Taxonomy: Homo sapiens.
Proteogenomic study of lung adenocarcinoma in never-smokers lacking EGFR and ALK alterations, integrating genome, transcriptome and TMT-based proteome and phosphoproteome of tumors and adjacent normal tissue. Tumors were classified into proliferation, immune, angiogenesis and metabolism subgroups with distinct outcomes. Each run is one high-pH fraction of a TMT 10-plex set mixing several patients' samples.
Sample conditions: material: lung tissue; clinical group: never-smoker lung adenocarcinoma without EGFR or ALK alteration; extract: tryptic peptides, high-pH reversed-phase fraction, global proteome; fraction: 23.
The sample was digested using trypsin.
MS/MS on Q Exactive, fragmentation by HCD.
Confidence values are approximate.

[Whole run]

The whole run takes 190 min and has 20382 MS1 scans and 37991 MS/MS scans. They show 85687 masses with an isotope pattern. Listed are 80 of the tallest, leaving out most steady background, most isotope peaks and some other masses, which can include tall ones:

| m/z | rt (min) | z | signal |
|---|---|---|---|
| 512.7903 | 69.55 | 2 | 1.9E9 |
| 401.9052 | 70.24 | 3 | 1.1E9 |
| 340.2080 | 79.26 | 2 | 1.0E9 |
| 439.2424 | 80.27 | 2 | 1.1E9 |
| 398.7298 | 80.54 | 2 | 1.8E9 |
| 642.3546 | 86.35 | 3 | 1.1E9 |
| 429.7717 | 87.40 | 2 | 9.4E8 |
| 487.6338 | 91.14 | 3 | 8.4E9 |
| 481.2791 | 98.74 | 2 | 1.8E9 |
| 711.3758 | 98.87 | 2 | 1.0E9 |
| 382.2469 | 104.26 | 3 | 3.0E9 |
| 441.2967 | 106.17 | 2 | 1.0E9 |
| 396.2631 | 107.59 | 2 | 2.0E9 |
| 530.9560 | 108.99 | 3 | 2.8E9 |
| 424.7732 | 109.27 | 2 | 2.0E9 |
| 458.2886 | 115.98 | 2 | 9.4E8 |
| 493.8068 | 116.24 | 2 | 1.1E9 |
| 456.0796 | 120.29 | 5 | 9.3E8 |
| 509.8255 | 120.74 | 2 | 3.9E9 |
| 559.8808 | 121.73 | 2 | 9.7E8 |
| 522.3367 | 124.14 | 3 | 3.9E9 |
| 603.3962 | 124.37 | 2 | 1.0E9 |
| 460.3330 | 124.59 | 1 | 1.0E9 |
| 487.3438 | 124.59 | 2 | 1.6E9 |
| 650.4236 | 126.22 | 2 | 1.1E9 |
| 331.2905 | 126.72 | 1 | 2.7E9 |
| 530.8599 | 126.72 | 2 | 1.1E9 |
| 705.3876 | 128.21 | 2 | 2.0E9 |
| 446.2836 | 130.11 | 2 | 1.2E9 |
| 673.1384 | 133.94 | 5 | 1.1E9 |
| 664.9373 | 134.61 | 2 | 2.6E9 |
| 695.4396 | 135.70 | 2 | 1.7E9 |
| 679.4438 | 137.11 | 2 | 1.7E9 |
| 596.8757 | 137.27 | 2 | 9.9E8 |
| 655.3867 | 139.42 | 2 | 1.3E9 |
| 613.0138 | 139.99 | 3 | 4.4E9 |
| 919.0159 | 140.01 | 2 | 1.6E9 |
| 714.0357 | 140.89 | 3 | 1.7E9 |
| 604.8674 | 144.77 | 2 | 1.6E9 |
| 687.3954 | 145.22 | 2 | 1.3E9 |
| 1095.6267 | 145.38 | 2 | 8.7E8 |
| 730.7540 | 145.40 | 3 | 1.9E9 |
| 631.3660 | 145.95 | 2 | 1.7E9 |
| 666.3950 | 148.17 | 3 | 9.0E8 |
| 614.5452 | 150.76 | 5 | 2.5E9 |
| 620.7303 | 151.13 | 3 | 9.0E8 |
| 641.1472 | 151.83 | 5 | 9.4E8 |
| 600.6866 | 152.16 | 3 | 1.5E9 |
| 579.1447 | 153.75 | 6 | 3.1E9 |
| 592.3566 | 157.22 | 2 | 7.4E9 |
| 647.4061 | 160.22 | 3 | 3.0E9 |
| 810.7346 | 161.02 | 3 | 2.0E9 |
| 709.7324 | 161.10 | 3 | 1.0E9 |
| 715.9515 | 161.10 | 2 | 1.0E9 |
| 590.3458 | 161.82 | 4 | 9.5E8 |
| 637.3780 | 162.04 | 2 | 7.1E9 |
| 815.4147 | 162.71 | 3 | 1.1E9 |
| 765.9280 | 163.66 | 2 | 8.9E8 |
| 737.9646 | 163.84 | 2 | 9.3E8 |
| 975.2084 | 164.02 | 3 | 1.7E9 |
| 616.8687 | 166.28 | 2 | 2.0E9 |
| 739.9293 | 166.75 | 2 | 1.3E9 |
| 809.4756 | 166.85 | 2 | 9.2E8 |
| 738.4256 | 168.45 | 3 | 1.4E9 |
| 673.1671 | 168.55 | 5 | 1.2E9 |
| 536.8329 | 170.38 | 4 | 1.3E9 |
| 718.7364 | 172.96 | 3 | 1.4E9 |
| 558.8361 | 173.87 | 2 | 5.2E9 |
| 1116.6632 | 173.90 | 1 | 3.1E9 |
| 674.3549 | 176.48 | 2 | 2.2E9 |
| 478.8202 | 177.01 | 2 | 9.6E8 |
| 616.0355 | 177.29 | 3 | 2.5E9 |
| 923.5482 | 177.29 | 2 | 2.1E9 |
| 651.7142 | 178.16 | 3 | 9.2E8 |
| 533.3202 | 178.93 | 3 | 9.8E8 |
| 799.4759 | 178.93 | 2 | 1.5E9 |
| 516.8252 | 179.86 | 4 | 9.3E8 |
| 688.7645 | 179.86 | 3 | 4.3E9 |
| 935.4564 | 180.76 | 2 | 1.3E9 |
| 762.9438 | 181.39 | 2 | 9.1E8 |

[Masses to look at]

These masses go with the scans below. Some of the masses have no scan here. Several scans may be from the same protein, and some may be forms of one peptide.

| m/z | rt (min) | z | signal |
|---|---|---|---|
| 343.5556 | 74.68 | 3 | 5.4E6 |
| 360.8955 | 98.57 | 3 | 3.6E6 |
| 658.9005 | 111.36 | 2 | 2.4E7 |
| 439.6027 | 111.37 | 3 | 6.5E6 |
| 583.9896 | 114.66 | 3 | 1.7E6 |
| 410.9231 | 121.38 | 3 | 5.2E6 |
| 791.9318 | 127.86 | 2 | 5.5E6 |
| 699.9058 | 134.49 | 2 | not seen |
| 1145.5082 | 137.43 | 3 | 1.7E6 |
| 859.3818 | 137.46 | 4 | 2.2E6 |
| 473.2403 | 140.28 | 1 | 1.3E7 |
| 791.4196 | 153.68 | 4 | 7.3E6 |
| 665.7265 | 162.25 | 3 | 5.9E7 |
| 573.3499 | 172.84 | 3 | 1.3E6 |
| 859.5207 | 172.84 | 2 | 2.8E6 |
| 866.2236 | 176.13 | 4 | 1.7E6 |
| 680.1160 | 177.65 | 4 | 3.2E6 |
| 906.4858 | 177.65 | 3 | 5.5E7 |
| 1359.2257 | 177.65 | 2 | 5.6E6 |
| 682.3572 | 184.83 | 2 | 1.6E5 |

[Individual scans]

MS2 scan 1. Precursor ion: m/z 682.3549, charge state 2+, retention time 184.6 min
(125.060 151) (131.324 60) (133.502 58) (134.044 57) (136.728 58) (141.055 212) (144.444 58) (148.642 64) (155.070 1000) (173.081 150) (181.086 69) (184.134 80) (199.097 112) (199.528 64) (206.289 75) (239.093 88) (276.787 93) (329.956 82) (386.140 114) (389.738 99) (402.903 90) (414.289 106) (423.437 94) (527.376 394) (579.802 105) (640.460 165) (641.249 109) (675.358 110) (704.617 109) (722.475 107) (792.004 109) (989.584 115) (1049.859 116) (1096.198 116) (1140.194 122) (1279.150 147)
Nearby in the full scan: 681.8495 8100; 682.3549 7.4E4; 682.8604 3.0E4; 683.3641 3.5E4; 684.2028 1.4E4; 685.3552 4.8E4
Assigned peaks: no ion series assigned
Matches: none found

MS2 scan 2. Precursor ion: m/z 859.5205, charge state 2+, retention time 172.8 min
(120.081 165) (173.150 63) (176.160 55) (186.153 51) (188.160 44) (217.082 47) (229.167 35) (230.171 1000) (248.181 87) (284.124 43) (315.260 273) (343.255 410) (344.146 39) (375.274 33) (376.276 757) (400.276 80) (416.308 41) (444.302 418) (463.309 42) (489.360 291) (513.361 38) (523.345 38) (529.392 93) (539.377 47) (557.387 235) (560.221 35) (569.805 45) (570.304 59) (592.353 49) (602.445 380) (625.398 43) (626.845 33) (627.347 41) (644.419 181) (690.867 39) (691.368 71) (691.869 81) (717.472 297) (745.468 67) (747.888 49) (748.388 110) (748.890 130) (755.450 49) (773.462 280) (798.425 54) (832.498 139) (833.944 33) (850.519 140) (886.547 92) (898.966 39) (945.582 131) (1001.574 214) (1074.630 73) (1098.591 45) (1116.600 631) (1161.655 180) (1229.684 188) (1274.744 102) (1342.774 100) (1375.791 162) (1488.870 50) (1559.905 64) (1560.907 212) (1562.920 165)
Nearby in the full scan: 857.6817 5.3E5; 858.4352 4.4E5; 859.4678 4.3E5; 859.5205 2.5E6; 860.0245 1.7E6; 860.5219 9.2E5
Assigned peaks:
- y(1), 376.276
- y(2), 489.360
- y(3), 602.445
- y(4), 717.472
- y(5), 832.498
- y(6), 945.582
- y(7), 1074.630
- y(8), 1161.655
- y(9), 1274.744
- y(10), 1375.791
- b(1), 343.255
- b(2), 444.302
- b(3), 557.387
- b(4), 644.419
- b(5), 773.462
- b(6), 886.547
- b(7), 1001.574
- b(8), 1116.600
- b(9), 1229.684
- b(10), 1342.774
- b(3)-H2O, 539.377
- b(5)-H2O, 755.450
- b(8)-H2O, 1098.591
- a(1), 315.260
- a(2), 416.308
- a(3), 529.392
- a(5), 745.468
- prec-H2O++, 850.519
- int(SE), 217.082
- int(LDD), 344.146
- whole tag, 230.171
Matches:
* [TMT6plex]-LTLSELDDIIK[TMT6plex], 99%
From: Laminin subunit alpha-4 (LAMA4, Q16363)

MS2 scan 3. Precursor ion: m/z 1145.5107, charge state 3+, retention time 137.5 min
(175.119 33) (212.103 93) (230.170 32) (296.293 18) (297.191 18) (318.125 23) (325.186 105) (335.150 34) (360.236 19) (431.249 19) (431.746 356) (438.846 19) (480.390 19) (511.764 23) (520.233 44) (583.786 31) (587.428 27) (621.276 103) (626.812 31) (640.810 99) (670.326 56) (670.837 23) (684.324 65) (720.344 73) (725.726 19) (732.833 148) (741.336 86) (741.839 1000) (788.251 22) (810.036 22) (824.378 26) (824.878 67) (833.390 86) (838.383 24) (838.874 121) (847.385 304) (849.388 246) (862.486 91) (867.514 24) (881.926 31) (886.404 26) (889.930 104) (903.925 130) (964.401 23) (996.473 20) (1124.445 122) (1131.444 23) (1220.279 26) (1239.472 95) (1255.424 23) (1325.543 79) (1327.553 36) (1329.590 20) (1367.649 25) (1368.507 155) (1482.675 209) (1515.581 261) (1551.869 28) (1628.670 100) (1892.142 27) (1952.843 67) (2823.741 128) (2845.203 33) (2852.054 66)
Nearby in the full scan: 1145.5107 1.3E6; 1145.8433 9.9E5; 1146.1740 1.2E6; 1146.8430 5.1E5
Assigned peaks:
- y(1), 175.119
- y(2), 335.150
- y(4), 520.233
- y(5), 621.276
- y(6), 720.344
- y(7), 849.388
- y(9), 1124.445
- y(10), 1239.472
- y(11), 1368.507
- y(12), 1515.581
- y(13), 1628.670
- y(16), 1952.843
- b(1), 587.428
- b(3), 862.486
- b(3)++, 431.746
- b(4)++, 511.764
- b(6)++, 583.786
- b(7)++, 640.810
- b(8), 1367.649
- b(8)++, 684.324
- b(9), 1482.675
- b(9)++, 741.839
- b(11)++, 847.385
- b(12)++, 903.925
- y(2)-NH3, 318.125
- b(9)-H2O++, 732.833
- b(11)-H2O++, 838.383
- b(11)-NH3++, 838.874
- int(PN), 212.103
- int(PNL), 325.186
- whole tag, 230.170
Matches:
* [TMT6plex]-K[TMT6plex]C[Carbamidomethyl]DC[Carbamidomethyl]SGNSDPNLIFEDC[Carbamidomethyl]DEVTGQC[Carbamidomethyl]R, 99%
From: Laminin subunit alpha-4 (LAMA4, Q16363)

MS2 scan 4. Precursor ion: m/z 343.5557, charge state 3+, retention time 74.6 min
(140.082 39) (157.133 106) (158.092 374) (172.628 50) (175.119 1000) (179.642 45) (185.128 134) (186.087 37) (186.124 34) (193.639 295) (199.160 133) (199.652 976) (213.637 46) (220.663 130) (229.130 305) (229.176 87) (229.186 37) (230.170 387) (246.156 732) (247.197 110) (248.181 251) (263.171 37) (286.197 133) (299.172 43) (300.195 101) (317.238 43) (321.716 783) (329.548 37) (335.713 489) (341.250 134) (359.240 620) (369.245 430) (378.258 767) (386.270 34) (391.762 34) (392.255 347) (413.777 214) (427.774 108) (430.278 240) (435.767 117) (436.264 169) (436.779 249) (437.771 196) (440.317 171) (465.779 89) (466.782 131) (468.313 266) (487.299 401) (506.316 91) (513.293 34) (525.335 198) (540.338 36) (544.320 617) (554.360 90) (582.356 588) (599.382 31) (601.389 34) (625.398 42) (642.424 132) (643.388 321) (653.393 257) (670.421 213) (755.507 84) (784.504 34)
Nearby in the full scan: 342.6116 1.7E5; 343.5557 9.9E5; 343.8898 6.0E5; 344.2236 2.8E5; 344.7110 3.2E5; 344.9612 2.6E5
Assigned peaks:
- y(1), 175.119
- y(2), 246.156
- y(3), 359.240
- y(4), 430.278
- y(5), 487.299
- y(6), 544.320
- y(7), 643.388
- b(1), 386.270
- b(1)++, 193.639
- b(4), 599.382
- b(4)++, 300.195
- b(5), 670.421
- b(5)++, 335.713
- b(6)++, 392.255
- b(7)++, 427.774
- y(1)-NH3, 158.092
- y(2)-NH3, 229.130
- b(2)-NH3, 468.313
- b(3)-NH3, 525.335
- b(3)-NH3++, 263.171
- b(4)-NH3, 582.356
- b(5)-NH3, 653.393
- a(5), 642.424
- int(AL-CO), 157.133
- int(AL), 185.128
- int(GGA), 186.087
- int(GGAL), 299.172
- whole tag, 230.170
Matches:
* [TMT6plex]-RVGGALAR, 99%
From: Laminin subunit alpha-4 (LAMA4, Q16363)

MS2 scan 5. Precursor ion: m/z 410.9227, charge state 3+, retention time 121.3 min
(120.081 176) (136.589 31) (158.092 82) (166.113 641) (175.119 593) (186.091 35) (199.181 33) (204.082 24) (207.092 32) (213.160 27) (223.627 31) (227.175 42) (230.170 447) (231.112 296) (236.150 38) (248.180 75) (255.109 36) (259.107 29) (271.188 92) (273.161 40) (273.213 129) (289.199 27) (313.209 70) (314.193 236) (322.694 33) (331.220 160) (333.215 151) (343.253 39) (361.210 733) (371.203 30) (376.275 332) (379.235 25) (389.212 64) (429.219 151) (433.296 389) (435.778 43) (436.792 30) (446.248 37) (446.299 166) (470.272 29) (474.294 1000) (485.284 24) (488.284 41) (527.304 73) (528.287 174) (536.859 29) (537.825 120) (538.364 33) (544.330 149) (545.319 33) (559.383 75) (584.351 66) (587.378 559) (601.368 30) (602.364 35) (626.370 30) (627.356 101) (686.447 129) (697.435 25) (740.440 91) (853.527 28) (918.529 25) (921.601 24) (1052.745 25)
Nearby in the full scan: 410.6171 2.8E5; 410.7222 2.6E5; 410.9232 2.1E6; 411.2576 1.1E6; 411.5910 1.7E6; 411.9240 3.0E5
Assigned peaks:
- y(1), 175.119
- y(2), 331.220
- y(2)++, 166.113
- y(3), 446.248
- y(3)++, 223.627
- y(4), 545.319
- y(4)++, 273.161
- y(5)++, 322.694
- y(6)++, 379.235
- y(7)++, 435.778
- b(1), 361.210
- b(2), 474.294
- b(3), 587.378
- b(4), 686.447
- y(1)-NH3, 158.092
- y(2)-H2O, 313.209
- y(2)-NH3, 314.193
- y(3)-NH3, 429.219
- y(4)-H2O, 527.304
- y(4)-NH3, 528.287
- y(5)-H2O, 626.370
- y(5)-NH3, 627.356
- y(6)-NH3, 740.440
- y(7)-NH3, 853.527
- a(1), 333.215
- a(2), 446.299
- a(3), 559.383
- int(IL-CO), 199.181
- int(LV), 213.160
- int(IL), 227.175
- int(VDR), 371.203
- int(VVDR), 470.272
- whole tag, 230.170
Matches:
* [TMT6plex]-MILVVDRR, 99%
From: Laminin subunit alpha-4 (LAMA4, Q16363)

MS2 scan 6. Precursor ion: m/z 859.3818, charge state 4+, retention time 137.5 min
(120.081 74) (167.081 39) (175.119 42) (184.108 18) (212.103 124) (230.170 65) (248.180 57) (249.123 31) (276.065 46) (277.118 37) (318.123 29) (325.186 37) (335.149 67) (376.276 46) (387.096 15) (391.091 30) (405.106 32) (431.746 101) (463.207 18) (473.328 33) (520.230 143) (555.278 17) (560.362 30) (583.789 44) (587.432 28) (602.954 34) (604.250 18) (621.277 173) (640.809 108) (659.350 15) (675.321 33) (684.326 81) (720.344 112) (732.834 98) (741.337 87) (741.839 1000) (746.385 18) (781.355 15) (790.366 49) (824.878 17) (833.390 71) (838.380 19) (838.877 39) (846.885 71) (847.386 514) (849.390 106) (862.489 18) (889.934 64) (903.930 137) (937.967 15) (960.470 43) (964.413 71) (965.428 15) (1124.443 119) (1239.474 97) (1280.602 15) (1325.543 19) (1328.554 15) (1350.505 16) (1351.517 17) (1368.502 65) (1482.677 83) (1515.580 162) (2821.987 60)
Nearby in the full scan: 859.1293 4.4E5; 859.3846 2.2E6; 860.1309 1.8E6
Same neutral mass as scan 3, in a different charge state and at about the same time. Recurring here: scan 3's y(4), y(5), y(6), y(7), y(9), y(10), y(11) and y(12).
Assigned peaks:
- y(1), 175.119
- y(2), 335.149
- y(3), 463.207
- y(4), 520.230
- y(5), 621.277
- y(6), 720.344
- y(7), 849.390
- y(8), 964.413
- y(9), 1124.443
- y(10), 1239.474
- y(11), 1368.502
- y(12), 1515.580
- b(1), 587.432
- b(3), 862.489
- b(3)++, 431.746
- b(5)++, 555.278
- b(6)++, 583.789
- b(7), 1280.602
- b(7)++, 640.809
- b(8)++, 684.326
- b(9), 1482.677
- b(9)++, 741.839
- b(10)++, 790.366
- b(11)++, 847.386
- b(12)++, 903.930
- b(13)++, 960.470
- y(2)-NH3, 318.123
- y(5)-NH3, 604.250
- y(11)-H2O, 1350.505
- b(8)-H2O++, 675.321
- b(9)-H2O++, 732.834
- b(10)-H2O++, 781.355
- b(11)-H2O++, 838.380
- b(11)-NH3++, 838.877
- int(PN-CO), 184.108
- int(PN), 212.103
- int(FE-CO), 249.123
- int(C[Carbamidomethyl]D), 276.065
- int(FE), 277.118
- int(PNL), 325.186
- int(EDC[Carbamidomethyl]-H2O), 387.096
- int(DC[Carbamidomethyl]D), 391.091
- int(EDC[Carbamidomethyl]), 405.106
- imm. F, 120.081
- whole tag, 230.170
- y(11)-H2O 13C, 1351.517
Matches:
* [TMT6plex]-K[TMT6plex]C[Carbamidomethyl]DC[Carbamidomethyl]SGNSDPNLIFEDC[Carbamidomethyl]DEVTGQC[Carbamidomethyl]R, 99%
From: Laminin subunit alpha-4 (LAMA4, Q16363)

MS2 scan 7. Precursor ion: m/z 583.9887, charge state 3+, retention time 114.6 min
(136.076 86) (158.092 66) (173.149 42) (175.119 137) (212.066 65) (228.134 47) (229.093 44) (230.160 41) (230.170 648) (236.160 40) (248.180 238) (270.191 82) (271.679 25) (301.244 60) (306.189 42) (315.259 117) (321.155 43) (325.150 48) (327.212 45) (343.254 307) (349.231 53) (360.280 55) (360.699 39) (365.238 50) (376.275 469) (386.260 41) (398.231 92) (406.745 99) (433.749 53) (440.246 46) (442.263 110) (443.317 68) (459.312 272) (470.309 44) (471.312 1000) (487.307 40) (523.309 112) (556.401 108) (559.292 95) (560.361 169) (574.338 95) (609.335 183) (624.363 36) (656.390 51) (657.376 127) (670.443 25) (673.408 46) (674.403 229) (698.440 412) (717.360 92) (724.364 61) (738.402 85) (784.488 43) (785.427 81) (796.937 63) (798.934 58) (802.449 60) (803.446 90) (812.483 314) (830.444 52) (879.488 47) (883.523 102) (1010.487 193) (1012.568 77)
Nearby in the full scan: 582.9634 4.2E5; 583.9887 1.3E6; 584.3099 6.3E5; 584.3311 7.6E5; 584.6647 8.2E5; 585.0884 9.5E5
Assigned peaks:
- y(1), 376.275
- y(2), 523.309
- y(3), 624.363
- y(4), 738.402
- b(1), 343.254
- b(2), 471.312
- b(4), 698.440
- b(5), 812.483
- b(6), 883.523
- b(7), 1012.568
- y(2)-CH4SO, 459.312
- y(3)-CH4SO, 560.361
- y(4)-CH4SO, 674.403
- y(4)-H2O++, 360.699
- y(5)-CH4SO, 803.446
- a(1), 315.259
- a(2), 443.317
- a(3), 556.401
- a(4), 670.443
- a(5), 784.488
- int(IN), 228.134
- int(NN), 229.093
- whole tag, 230.170
Matches:
* [TMT6plex]-IQINNAENTM[Oxidation]K[TMT6plex], 99%
From: Laminin subunit alpha-4 (LAMA4, Q16363)

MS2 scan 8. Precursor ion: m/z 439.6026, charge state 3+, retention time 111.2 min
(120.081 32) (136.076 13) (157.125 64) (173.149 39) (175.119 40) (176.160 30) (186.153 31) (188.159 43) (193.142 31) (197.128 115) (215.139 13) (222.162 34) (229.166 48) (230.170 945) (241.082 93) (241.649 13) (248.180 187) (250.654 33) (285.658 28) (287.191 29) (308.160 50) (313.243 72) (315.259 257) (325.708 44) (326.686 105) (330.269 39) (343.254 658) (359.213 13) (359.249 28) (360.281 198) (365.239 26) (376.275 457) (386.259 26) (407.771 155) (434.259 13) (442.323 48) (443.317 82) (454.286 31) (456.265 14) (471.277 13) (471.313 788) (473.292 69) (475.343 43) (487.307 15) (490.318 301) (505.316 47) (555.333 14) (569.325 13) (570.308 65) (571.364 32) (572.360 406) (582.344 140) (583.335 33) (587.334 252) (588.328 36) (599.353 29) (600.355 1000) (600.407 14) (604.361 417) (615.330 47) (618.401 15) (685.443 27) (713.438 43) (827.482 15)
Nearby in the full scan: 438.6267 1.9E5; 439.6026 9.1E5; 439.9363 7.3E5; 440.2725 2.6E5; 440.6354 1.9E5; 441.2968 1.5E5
Assigned peaks:
- y(1), 376.275
- y(2), 490.318
- y(3), 604.361
- b(1), 343.254
- b(2), 471.313
- b(3), 600.355
- b(4), 713.438
- b(5), 827.482
- y(1)-NH3, 359.249
- y(2)-NH3, 473.292
- y(3)-NH3, 587.334
- b(2)-NH3, 454.286
- b(3)-H2O, 582.344
- a(1), 315.259
- a(2), 443.317
- a(3), 572.360
- a(4), 685.443
- whole tag, 230.170
Matches:
* [TMT6plex]-IQEINNK[TMT6plex], 98%
From: Laminin subunit alpha-4 (LAMA4, Q16363)

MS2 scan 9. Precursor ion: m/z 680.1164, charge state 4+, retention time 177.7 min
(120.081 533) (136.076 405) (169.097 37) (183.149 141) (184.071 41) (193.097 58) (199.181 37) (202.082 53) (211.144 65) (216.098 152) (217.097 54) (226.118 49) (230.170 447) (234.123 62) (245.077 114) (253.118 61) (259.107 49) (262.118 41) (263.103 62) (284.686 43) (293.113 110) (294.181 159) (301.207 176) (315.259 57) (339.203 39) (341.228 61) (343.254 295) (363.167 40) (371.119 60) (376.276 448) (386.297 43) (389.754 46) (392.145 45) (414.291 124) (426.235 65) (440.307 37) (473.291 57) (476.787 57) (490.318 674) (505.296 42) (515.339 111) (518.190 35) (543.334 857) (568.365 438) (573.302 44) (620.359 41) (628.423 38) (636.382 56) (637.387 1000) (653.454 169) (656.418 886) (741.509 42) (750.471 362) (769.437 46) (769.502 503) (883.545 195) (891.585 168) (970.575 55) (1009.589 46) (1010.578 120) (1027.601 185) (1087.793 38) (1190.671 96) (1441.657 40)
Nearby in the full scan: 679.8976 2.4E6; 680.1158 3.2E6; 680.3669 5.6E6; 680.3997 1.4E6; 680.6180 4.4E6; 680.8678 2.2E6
Assigned peaks:
- y(1), 376.276
- y(2), 490.318
- y(3), 637.387
- y(4), 750.471
- b(1), 301.207
- b(2), 414.291
- b(3), 543.334
- b(4), 656.418
- b(5), 769.502
- b(6), 883.545
- b(7), 970.575
- b(8), 1027.601
- b(9), 1190.671
- y(2)-NH3, 473.291
- y(3)-NH3, 620.359
- b(8)-H2O, 1009.589
- b(8)-NH3, 1010.578
- a(2), 386.297
- a(3), 515.339
- a(4), 628.423
- a(5), 741.509
- int(NS-H2O), 184.071
- int(NS), 202.082
- int(FN-CO), 234.123
- int(DE), 245.077
- int(FN), 262.118
- int(FD), 263.103
- int(YE), 293.113
- int(EFD), 392.145
- imm. F, 120.081
- imm. Y, 136.076
- whole tag, 230.170
Matches:
* [TMT6plex]-ALELLNSGYEFDEGSIIFNK[TMT6plex], 99%
From: ATP synthase F(1) complex subunit gamma, mitochondrial (ATP5F1C, P36542)

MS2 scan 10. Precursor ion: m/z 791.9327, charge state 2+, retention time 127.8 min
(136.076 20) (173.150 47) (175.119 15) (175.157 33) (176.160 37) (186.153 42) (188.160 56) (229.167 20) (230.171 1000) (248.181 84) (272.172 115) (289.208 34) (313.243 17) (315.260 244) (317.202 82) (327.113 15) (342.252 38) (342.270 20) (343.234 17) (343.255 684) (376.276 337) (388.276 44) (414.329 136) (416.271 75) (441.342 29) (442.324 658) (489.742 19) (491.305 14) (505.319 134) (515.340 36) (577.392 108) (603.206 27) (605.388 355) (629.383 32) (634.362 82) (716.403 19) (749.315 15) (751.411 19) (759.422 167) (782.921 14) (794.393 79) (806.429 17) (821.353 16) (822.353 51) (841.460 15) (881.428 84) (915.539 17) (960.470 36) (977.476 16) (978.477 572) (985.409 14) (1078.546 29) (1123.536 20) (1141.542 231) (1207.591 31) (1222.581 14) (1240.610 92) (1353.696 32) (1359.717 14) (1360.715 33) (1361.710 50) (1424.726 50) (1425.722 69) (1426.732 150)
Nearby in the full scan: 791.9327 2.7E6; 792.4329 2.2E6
Assigned peaks:
- y(1), 376.276
- y(2), 505.319
- y(3), 634.362
- y(4), 794.393
- y(5), 881.428
- y(6), 978.477
- y(6)++, 489.742
- y(7), 1141.542
- y(8), 1240.610
- b(1), 343.255
- b(2), 442.324
- b(3), 605.388
- b(7), 1078.546
- b(8), 1207.591
- y(6)-H2O, 960.470
- y(7)-H2O, 1123.536
- a(1), 315.260
- a(2), 414.329
- a(3), 577.392
- prec-H2O++, 782.921
- int(PSC[Carbamidomethyl]EE), 603.206
- imm. Y, 136.076
- whole tag, 230.171
Matches:
* [TMT6plex]-LVYPSC[Carbamidomethyl]EEK[TMT6plex], 99%
From: Complement factor H-related protein 2 (CFHR2, P36980)

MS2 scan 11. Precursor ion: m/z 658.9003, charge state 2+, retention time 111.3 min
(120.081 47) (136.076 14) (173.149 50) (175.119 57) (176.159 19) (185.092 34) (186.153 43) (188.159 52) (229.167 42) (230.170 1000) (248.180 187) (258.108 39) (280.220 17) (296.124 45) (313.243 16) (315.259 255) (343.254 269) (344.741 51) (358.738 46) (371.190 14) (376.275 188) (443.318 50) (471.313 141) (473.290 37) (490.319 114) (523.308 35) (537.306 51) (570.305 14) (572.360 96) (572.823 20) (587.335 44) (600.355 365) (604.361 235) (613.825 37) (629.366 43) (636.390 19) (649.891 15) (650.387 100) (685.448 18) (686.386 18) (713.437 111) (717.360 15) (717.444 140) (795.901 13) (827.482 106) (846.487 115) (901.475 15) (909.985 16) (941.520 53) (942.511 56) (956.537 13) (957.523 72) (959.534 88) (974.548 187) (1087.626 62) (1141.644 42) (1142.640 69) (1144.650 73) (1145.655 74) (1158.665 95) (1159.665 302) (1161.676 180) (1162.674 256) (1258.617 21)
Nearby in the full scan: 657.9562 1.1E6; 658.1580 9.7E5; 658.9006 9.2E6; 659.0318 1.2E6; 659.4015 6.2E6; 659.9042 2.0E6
The same neutral mass as scan 8, in a different charge state and at about the same time. Recurring here: scan 8's b(1), b(2), b(3), b(4), b(5), y(1), y(2) and y(3).
Assigned peaks:
- y(1), 376.275
- y(2), 490.319
- y(3), 604.361
- y(4), 717.444
- y(5), 846.487
- y(6), 974.548
- b(1), 343.254
- b(2), 471.313
- b(3), 600.355
- b(4), 713.437
- b(5), 827.482
- b(6), 941.520
- y(2)-NH3, 473.290
- y(3)-NH3, 587.335
- y(6)-H2O, 956.537
- y(6)-NH3, 957.523
- a(1), 315.259
- a(2), 443.318
- a(3), 572.360
- a(4), 685.448
- prec-H2O++, 649.891
- prec-NH3++, 650.387
- int(QE), 258.108
- int(QEI), 371.190
- whole tag, 230.170
Matches:
* [TMT6plex]-IQEINNK[TMT6plex], 99%
From: Laminin subunit alpha-4 (LAMA4, Q16363)

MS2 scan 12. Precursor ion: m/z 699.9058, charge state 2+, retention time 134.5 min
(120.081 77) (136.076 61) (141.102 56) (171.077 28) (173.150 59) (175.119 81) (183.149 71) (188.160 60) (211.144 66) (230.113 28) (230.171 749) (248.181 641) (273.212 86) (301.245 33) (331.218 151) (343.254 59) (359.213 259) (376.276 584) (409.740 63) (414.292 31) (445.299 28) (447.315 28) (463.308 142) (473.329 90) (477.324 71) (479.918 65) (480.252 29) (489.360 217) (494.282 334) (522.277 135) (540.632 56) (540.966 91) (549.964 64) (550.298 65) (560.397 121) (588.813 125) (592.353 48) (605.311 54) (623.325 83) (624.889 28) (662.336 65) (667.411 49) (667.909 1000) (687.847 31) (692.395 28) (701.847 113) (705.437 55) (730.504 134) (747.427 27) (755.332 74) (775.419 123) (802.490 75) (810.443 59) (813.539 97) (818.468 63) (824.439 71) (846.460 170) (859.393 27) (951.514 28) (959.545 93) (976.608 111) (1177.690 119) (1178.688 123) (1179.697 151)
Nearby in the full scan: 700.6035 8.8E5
Assigned peaks:
- y(1), 376.276
- y(2), 489.360
- y(3), 560.397
- y(5), 730.504
- b(1), 359.213
- b(2), 522.277
- y(6)-CH4SO, 813.539
- y(7)-CH4SO, 976.608
- b(3)-CH4SO, 605.311
- b(4)-CH4SO, 662.336
- b(5)-CH4SO, 775.419
- b(6)-CH4SO, 846.460
- b(7)-CH4SO, 959.545
- a(1), 331.218
- a(2), 494.282
- prec-CH4SO++, 667.909
- imm. Y, 136.076
- whole tag, 230.171
Matches:
* [TMT6plex]-EYM[Oxidation]GLAIK[TMT6plex], 99%
From: Laminin subunit alpha-4 (LAMA4, Q16363)

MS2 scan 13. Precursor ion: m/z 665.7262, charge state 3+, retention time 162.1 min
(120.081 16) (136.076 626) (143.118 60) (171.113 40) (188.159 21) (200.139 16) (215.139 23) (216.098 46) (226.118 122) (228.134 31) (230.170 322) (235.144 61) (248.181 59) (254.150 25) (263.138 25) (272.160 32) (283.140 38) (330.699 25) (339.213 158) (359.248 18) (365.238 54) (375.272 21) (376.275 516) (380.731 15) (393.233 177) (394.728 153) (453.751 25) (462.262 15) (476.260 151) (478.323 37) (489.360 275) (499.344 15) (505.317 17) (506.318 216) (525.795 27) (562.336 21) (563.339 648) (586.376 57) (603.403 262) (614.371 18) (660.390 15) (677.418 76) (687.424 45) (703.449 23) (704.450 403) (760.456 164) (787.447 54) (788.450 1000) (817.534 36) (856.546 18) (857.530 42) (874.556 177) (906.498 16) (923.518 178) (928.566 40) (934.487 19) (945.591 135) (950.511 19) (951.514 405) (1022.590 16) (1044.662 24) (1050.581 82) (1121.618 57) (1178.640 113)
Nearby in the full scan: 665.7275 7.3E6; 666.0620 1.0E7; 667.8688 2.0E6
Assigned peaks:
- y(1), 376.275
- y(2), 489.360
- y(3), 603.403
- y(4), 704.450
- y(5), 817.534
- y(6), 874.556
- y(7), 945.591
- y(8), 1044.662
- b(1), 393.233
- b(2), 506.318
- b(3), 563.339
- b(4), 660.390
- b(5), 788.450
- b(6), 951.514
- b(7), 1050.581
- b(8), 1121.618
- b(9), 1178.640
- y(1)-NH3, 359.248
- y(3)-NH3, 586.376
- y(4)-NH3, 687.424
- y(6)-H2O, 856.546
- y(6)-NH3, 857.530
- y(7)-NH3, 928.566
- b(6)-NH3, 934.487
- a(1), 365.238
- a(2), 478.323
- a(5), 760.456
- a(6), 923.518
- a(7), 1022.590
- int(LG-CO), 143.118
- int(LG), 171.113
- int(NL-CO), 200.139
- int(IT), 215.139
- int(TN), 216.098
- int(PQ), 226.118
- int(NL), 228.134
- int(YV-CO), 235.144
- int(GIT-H2O), 254.150
- int(YV), 263.138
- int(GIT), 272.160
- int(GPQ), 283.140
- imm. Y, 136.076
- whole tag, 230.170
Matches:
* [TMT6plex]-YLGPQYVAGITNLK[TMT6plex], 99%
From: Lactotransferrin (LTF, P02788)

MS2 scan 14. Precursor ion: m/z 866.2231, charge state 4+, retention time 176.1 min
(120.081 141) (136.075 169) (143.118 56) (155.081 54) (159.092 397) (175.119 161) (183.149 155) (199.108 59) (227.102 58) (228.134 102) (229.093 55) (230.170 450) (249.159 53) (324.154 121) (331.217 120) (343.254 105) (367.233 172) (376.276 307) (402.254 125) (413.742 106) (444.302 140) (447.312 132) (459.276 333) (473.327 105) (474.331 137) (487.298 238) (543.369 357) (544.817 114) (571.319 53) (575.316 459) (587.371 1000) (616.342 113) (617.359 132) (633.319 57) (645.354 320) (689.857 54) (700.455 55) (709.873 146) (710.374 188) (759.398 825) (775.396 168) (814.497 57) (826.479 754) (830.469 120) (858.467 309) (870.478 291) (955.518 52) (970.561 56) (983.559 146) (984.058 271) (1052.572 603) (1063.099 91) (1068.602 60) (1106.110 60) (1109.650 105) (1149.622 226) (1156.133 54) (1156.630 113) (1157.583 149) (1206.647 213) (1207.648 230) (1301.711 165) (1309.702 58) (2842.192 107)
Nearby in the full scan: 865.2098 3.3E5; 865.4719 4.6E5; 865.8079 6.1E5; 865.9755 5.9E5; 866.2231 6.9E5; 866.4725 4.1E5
Assigned peaks:
- y(1), 175.119
- y(5), 487.298
- y(6), 616.342
- y(8), 826.479
- y(8)++, 413.742
- y(10), 1052.572
- y(11), 1149.622
- y(11)++, 575.316
- y(12), 1206.647
- y(24)++, 1301.711
- b(1), 331.217
- b(2), 402.254
- b(3), 459.276
- b(4), 645.354
- b(5), 759.398
- b(6), 858.467
- b(7), 955.518
- b(8), 1068.602
- b(16)++, 984.058
- b(19)++, 1156.133
- a(4), 617.359
- a(6), 830.469
- int(GP), 155.081
- int(PE-CO), 199.108
- int(PE), 227.102
- int(LN), 228.134
- int(PPE), 324.154
- int(VPIG), 367.233
- imm. F, 120.081
- imm. W, 159.092
- whole tag, 230.170
- b(19)++ 13C, 1156.630
- y(12) 13C, 1207.648
Matches:
* [TMT6plex]-TAGWNVPIGTLRPFLNWTGPPEPIEAAVAR as its M+2 isotope, 99%
From: Lactotransferrin (LTF, P02788)

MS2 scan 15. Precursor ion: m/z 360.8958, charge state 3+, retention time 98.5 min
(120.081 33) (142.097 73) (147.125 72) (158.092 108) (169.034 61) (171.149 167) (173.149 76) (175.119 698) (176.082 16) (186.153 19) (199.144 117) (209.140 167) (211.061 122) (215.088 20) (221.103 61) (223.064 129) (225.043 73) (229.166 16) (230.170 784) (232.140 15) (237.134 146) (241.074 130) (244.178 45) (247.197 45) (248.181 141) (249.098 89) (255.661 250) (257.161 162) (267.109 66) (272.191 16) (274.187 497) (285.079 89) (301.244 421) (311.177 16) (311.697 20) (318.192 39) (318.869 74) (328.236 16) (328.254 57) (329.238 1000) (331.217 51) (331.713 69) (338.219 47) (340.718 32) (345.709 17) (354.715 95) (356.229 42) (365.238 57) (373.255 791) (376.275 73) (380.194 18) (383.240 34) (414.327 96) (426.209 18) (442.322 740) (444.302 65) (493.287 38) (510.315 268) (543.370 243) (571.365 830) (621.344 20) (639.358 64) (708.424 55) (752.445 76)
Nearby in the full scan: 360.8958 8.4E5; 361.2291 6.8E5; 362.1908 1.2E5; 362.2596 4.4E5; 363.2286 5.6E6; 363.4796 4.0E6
Assigned peaks:
- y(1), 175.119
- y(2), 274.187
- y(3), 373.255
- y(4), 510.315
- y(4)++, 255.661
- y(5), 639.358
- y(6), 752.445
- b(1), 329.238
- b(2), 442.322
- b(3), 571.365
- b(4), 708.424
- b(4)++, 354.715
- y(1)-NH3, 158.092
- y(2)-NH3, 257.161
- y(3)-NH3, 356.229
- y(4)-NH3, 493.287
- y(5)-H2O, 621.344
- y(5)-H2O++, 311.177
- b(4)-H2O++, 345.709
- a(1), 301.244
- a(2), 414.327
- a(3), 543.370
- int(VV-CO), 171.149
- int(VV), 199.144
- int(HV-CO), 209.140
- int(HV), 237.134
- int(EH-H2O), 249.098
- int(EH), 267.109
- int(LEH), 380.194
- whole tag, 230.170
Matches:
* [TMT6plex]-VLEHVVR, 99%
From: Melanoma-associated antigen 4 (MAGEA4, P43358) (or a close relative)

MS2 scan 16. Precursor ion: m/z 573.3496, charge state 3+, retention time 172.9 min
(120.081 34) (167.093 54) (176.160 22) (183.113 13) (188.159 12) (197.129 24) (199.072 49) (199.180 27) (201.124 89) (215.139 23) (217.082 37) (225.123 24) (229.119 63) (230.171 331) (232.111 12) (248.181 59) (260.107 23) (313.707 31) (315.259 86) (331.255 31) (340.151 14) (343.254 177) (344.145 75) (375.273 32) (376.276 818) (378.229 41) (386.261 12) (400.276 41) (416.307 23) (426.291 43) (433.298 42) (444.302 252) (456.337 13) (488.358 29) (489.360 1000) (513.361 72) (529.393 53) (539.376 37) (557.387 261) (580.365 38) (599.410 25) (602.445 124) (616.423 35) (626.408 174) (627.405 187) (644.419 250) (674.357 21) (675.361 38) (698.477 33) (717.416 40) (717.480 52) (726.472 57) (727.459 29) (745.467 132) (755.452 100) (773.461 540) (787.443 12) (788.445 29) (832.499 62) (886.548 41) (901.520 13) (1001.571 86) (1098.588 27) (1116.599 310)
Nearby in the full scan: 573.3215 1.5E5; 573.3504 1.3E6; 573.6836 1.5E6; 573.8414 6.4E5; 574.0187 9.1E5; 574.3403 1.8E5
The same neutral mass as scan 2, at another charge and at about the same time. The peaks in common include scan 2's b(5), b(6), b(7), b(8), y(1), y(2), y(3) and y(5).
Assigned peaks:
- y(1), 376.276
- y(2), 489.360
- y(3), 602.445
- y(5), 832.499
- b(1), 343.254
- b(2), 444.302
- b(3), 557.387
- b(4), 644.419
- b(5), 773.461
- b(6), 886.548
- b(7), 1001.571
- b(8), 1116.599
- b(2)-H2O, 426.291
- b(3)-H2O, 539.376
- b(4)-H2O, 626.408
- b(5)-H2O, 755.452
- b(8)-H2O, 1098.588
- a(1), 315.259
- a(2), 416.307
- a(3), 529.393
- a(4), 616.423
- a(5), 745.467
- int(LS-H2O), 183.113
- int(TL-H2O), 197.129
- int(SE-H2O), 199.072
- int(LS), 201.124
- int(TL), 215.139
- int(SE), 217.082
- int(LD), 229.119
- int(LDD), 344.145
- whole tag, 230.171
Matches:
* [TMT6plex]-LTLSELDDIIK[TMT6plex], 99%
From: Laminin subunit alpha-4 (LAMA4, Q16363)

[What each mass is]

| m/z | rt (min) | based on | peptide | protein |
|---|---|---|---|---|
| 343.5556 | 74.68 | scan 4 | [TMT6plex]-RVGGALAR | LAMA4 |
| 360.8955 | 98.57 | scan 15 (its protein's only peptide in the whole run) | [TMT6plex]-VLEHVVR | MAGEA4 (or a close relative) (rests on one peptide) |
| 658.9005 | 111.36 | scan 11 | [TMT6plex]-IQEINNK[TMT6plex] | LAMA4 |
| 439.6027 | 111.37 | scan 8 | [TMT6plex]-IQEINNK[TMT6plex] | LAMA4 |
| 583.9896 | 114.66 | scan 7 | [TMT6plex]-IQINNAENTM[Oxidation]K[TMT6plex] | LAMA4 |
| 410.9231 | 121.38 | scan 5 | [TMT6plex]-MILVVDRR | LAMA4 |
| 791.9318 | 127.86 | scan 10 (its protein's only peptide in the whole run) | [TMT6plex]-LVYPSC[Carbamidomethyl]EEK[TMT6plex] | CFHR2 (rests on one peptide) |
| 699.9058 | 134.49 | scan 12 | [TMT6plex]-EYM[Oxidation]GLAIK[TMT6plex] | LAMA4 |
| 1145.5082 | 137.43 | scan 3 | [TMT6plex]-K[TMT6plex]C[Carbamidomethyl]DC[Carbamidomethyl]SGNSDPNLIFEDC[Carbamidomethyl]DEVTGQC[Carbamidomethyl]R | LAMA4 |
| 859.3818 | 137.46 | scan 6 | [TMT6plex]-K[TMT6plex]C[Carbamidomethyl]DC[Carbamidomethyl]SGNSDPNLIFEDC[Carbamidomethyl]DEVTGQC[Carbamidomethyl]R | LAMA4 |
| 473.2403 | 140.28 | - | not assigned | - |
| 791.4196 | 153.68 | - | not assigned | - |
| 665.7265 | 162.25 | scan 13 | [TMT6plex]-YLGPQYVAGITNLK[TMT6plex] | LTF |
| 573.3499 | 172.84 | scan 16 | [TMT6plex]-LTLSELDDIIK[TMT6plex] | LAMA4 |
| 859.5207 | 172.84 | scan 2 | [TMT6plex]-LTLSELDDIIK[TMT6plex] | LAMA4 |
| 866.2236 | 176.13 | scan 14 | [TMT6plex]-TAGWNVPIGTLRPFLNWTGPPEPIEAAVAR as its M+2 isotope | LTF |
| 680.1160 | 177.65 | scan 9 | [TMT6plex]-ALELLNSGYEFDEGSIIFNK[TMT6plex] | ATP5F1C |
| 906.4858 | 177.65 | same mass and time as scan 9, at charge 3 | [TMT6plex]-ALELLNSGYEFDEGSIIFNK[TMT6plex] | ATP5F1C |
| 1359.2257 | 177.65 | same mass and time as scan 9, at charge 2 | [TMT6plex]-ALELLNSGYEFDEGSIIFNK[TMT6plex] | ATP5F1C |
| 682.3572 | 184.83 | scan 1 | not assigned | - |

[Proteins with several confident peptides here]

- Scans 2, 3, 4, 5, 6, 7, 8, 11, 12 and 16: 7 peptides of Laminin subunit alpha-4 (LAMA4, Q16363). These scans cover residues 186-210, 337-347, 395-401, 546-556, 697-704, 893-900 and 1149-1156 of its 1823 residues.
- Scans 13 and 14: 2 peptides of Lactotransferrin (LTF, P02788). These scans cover residues 141-170 and 681-694 of its 710 residues.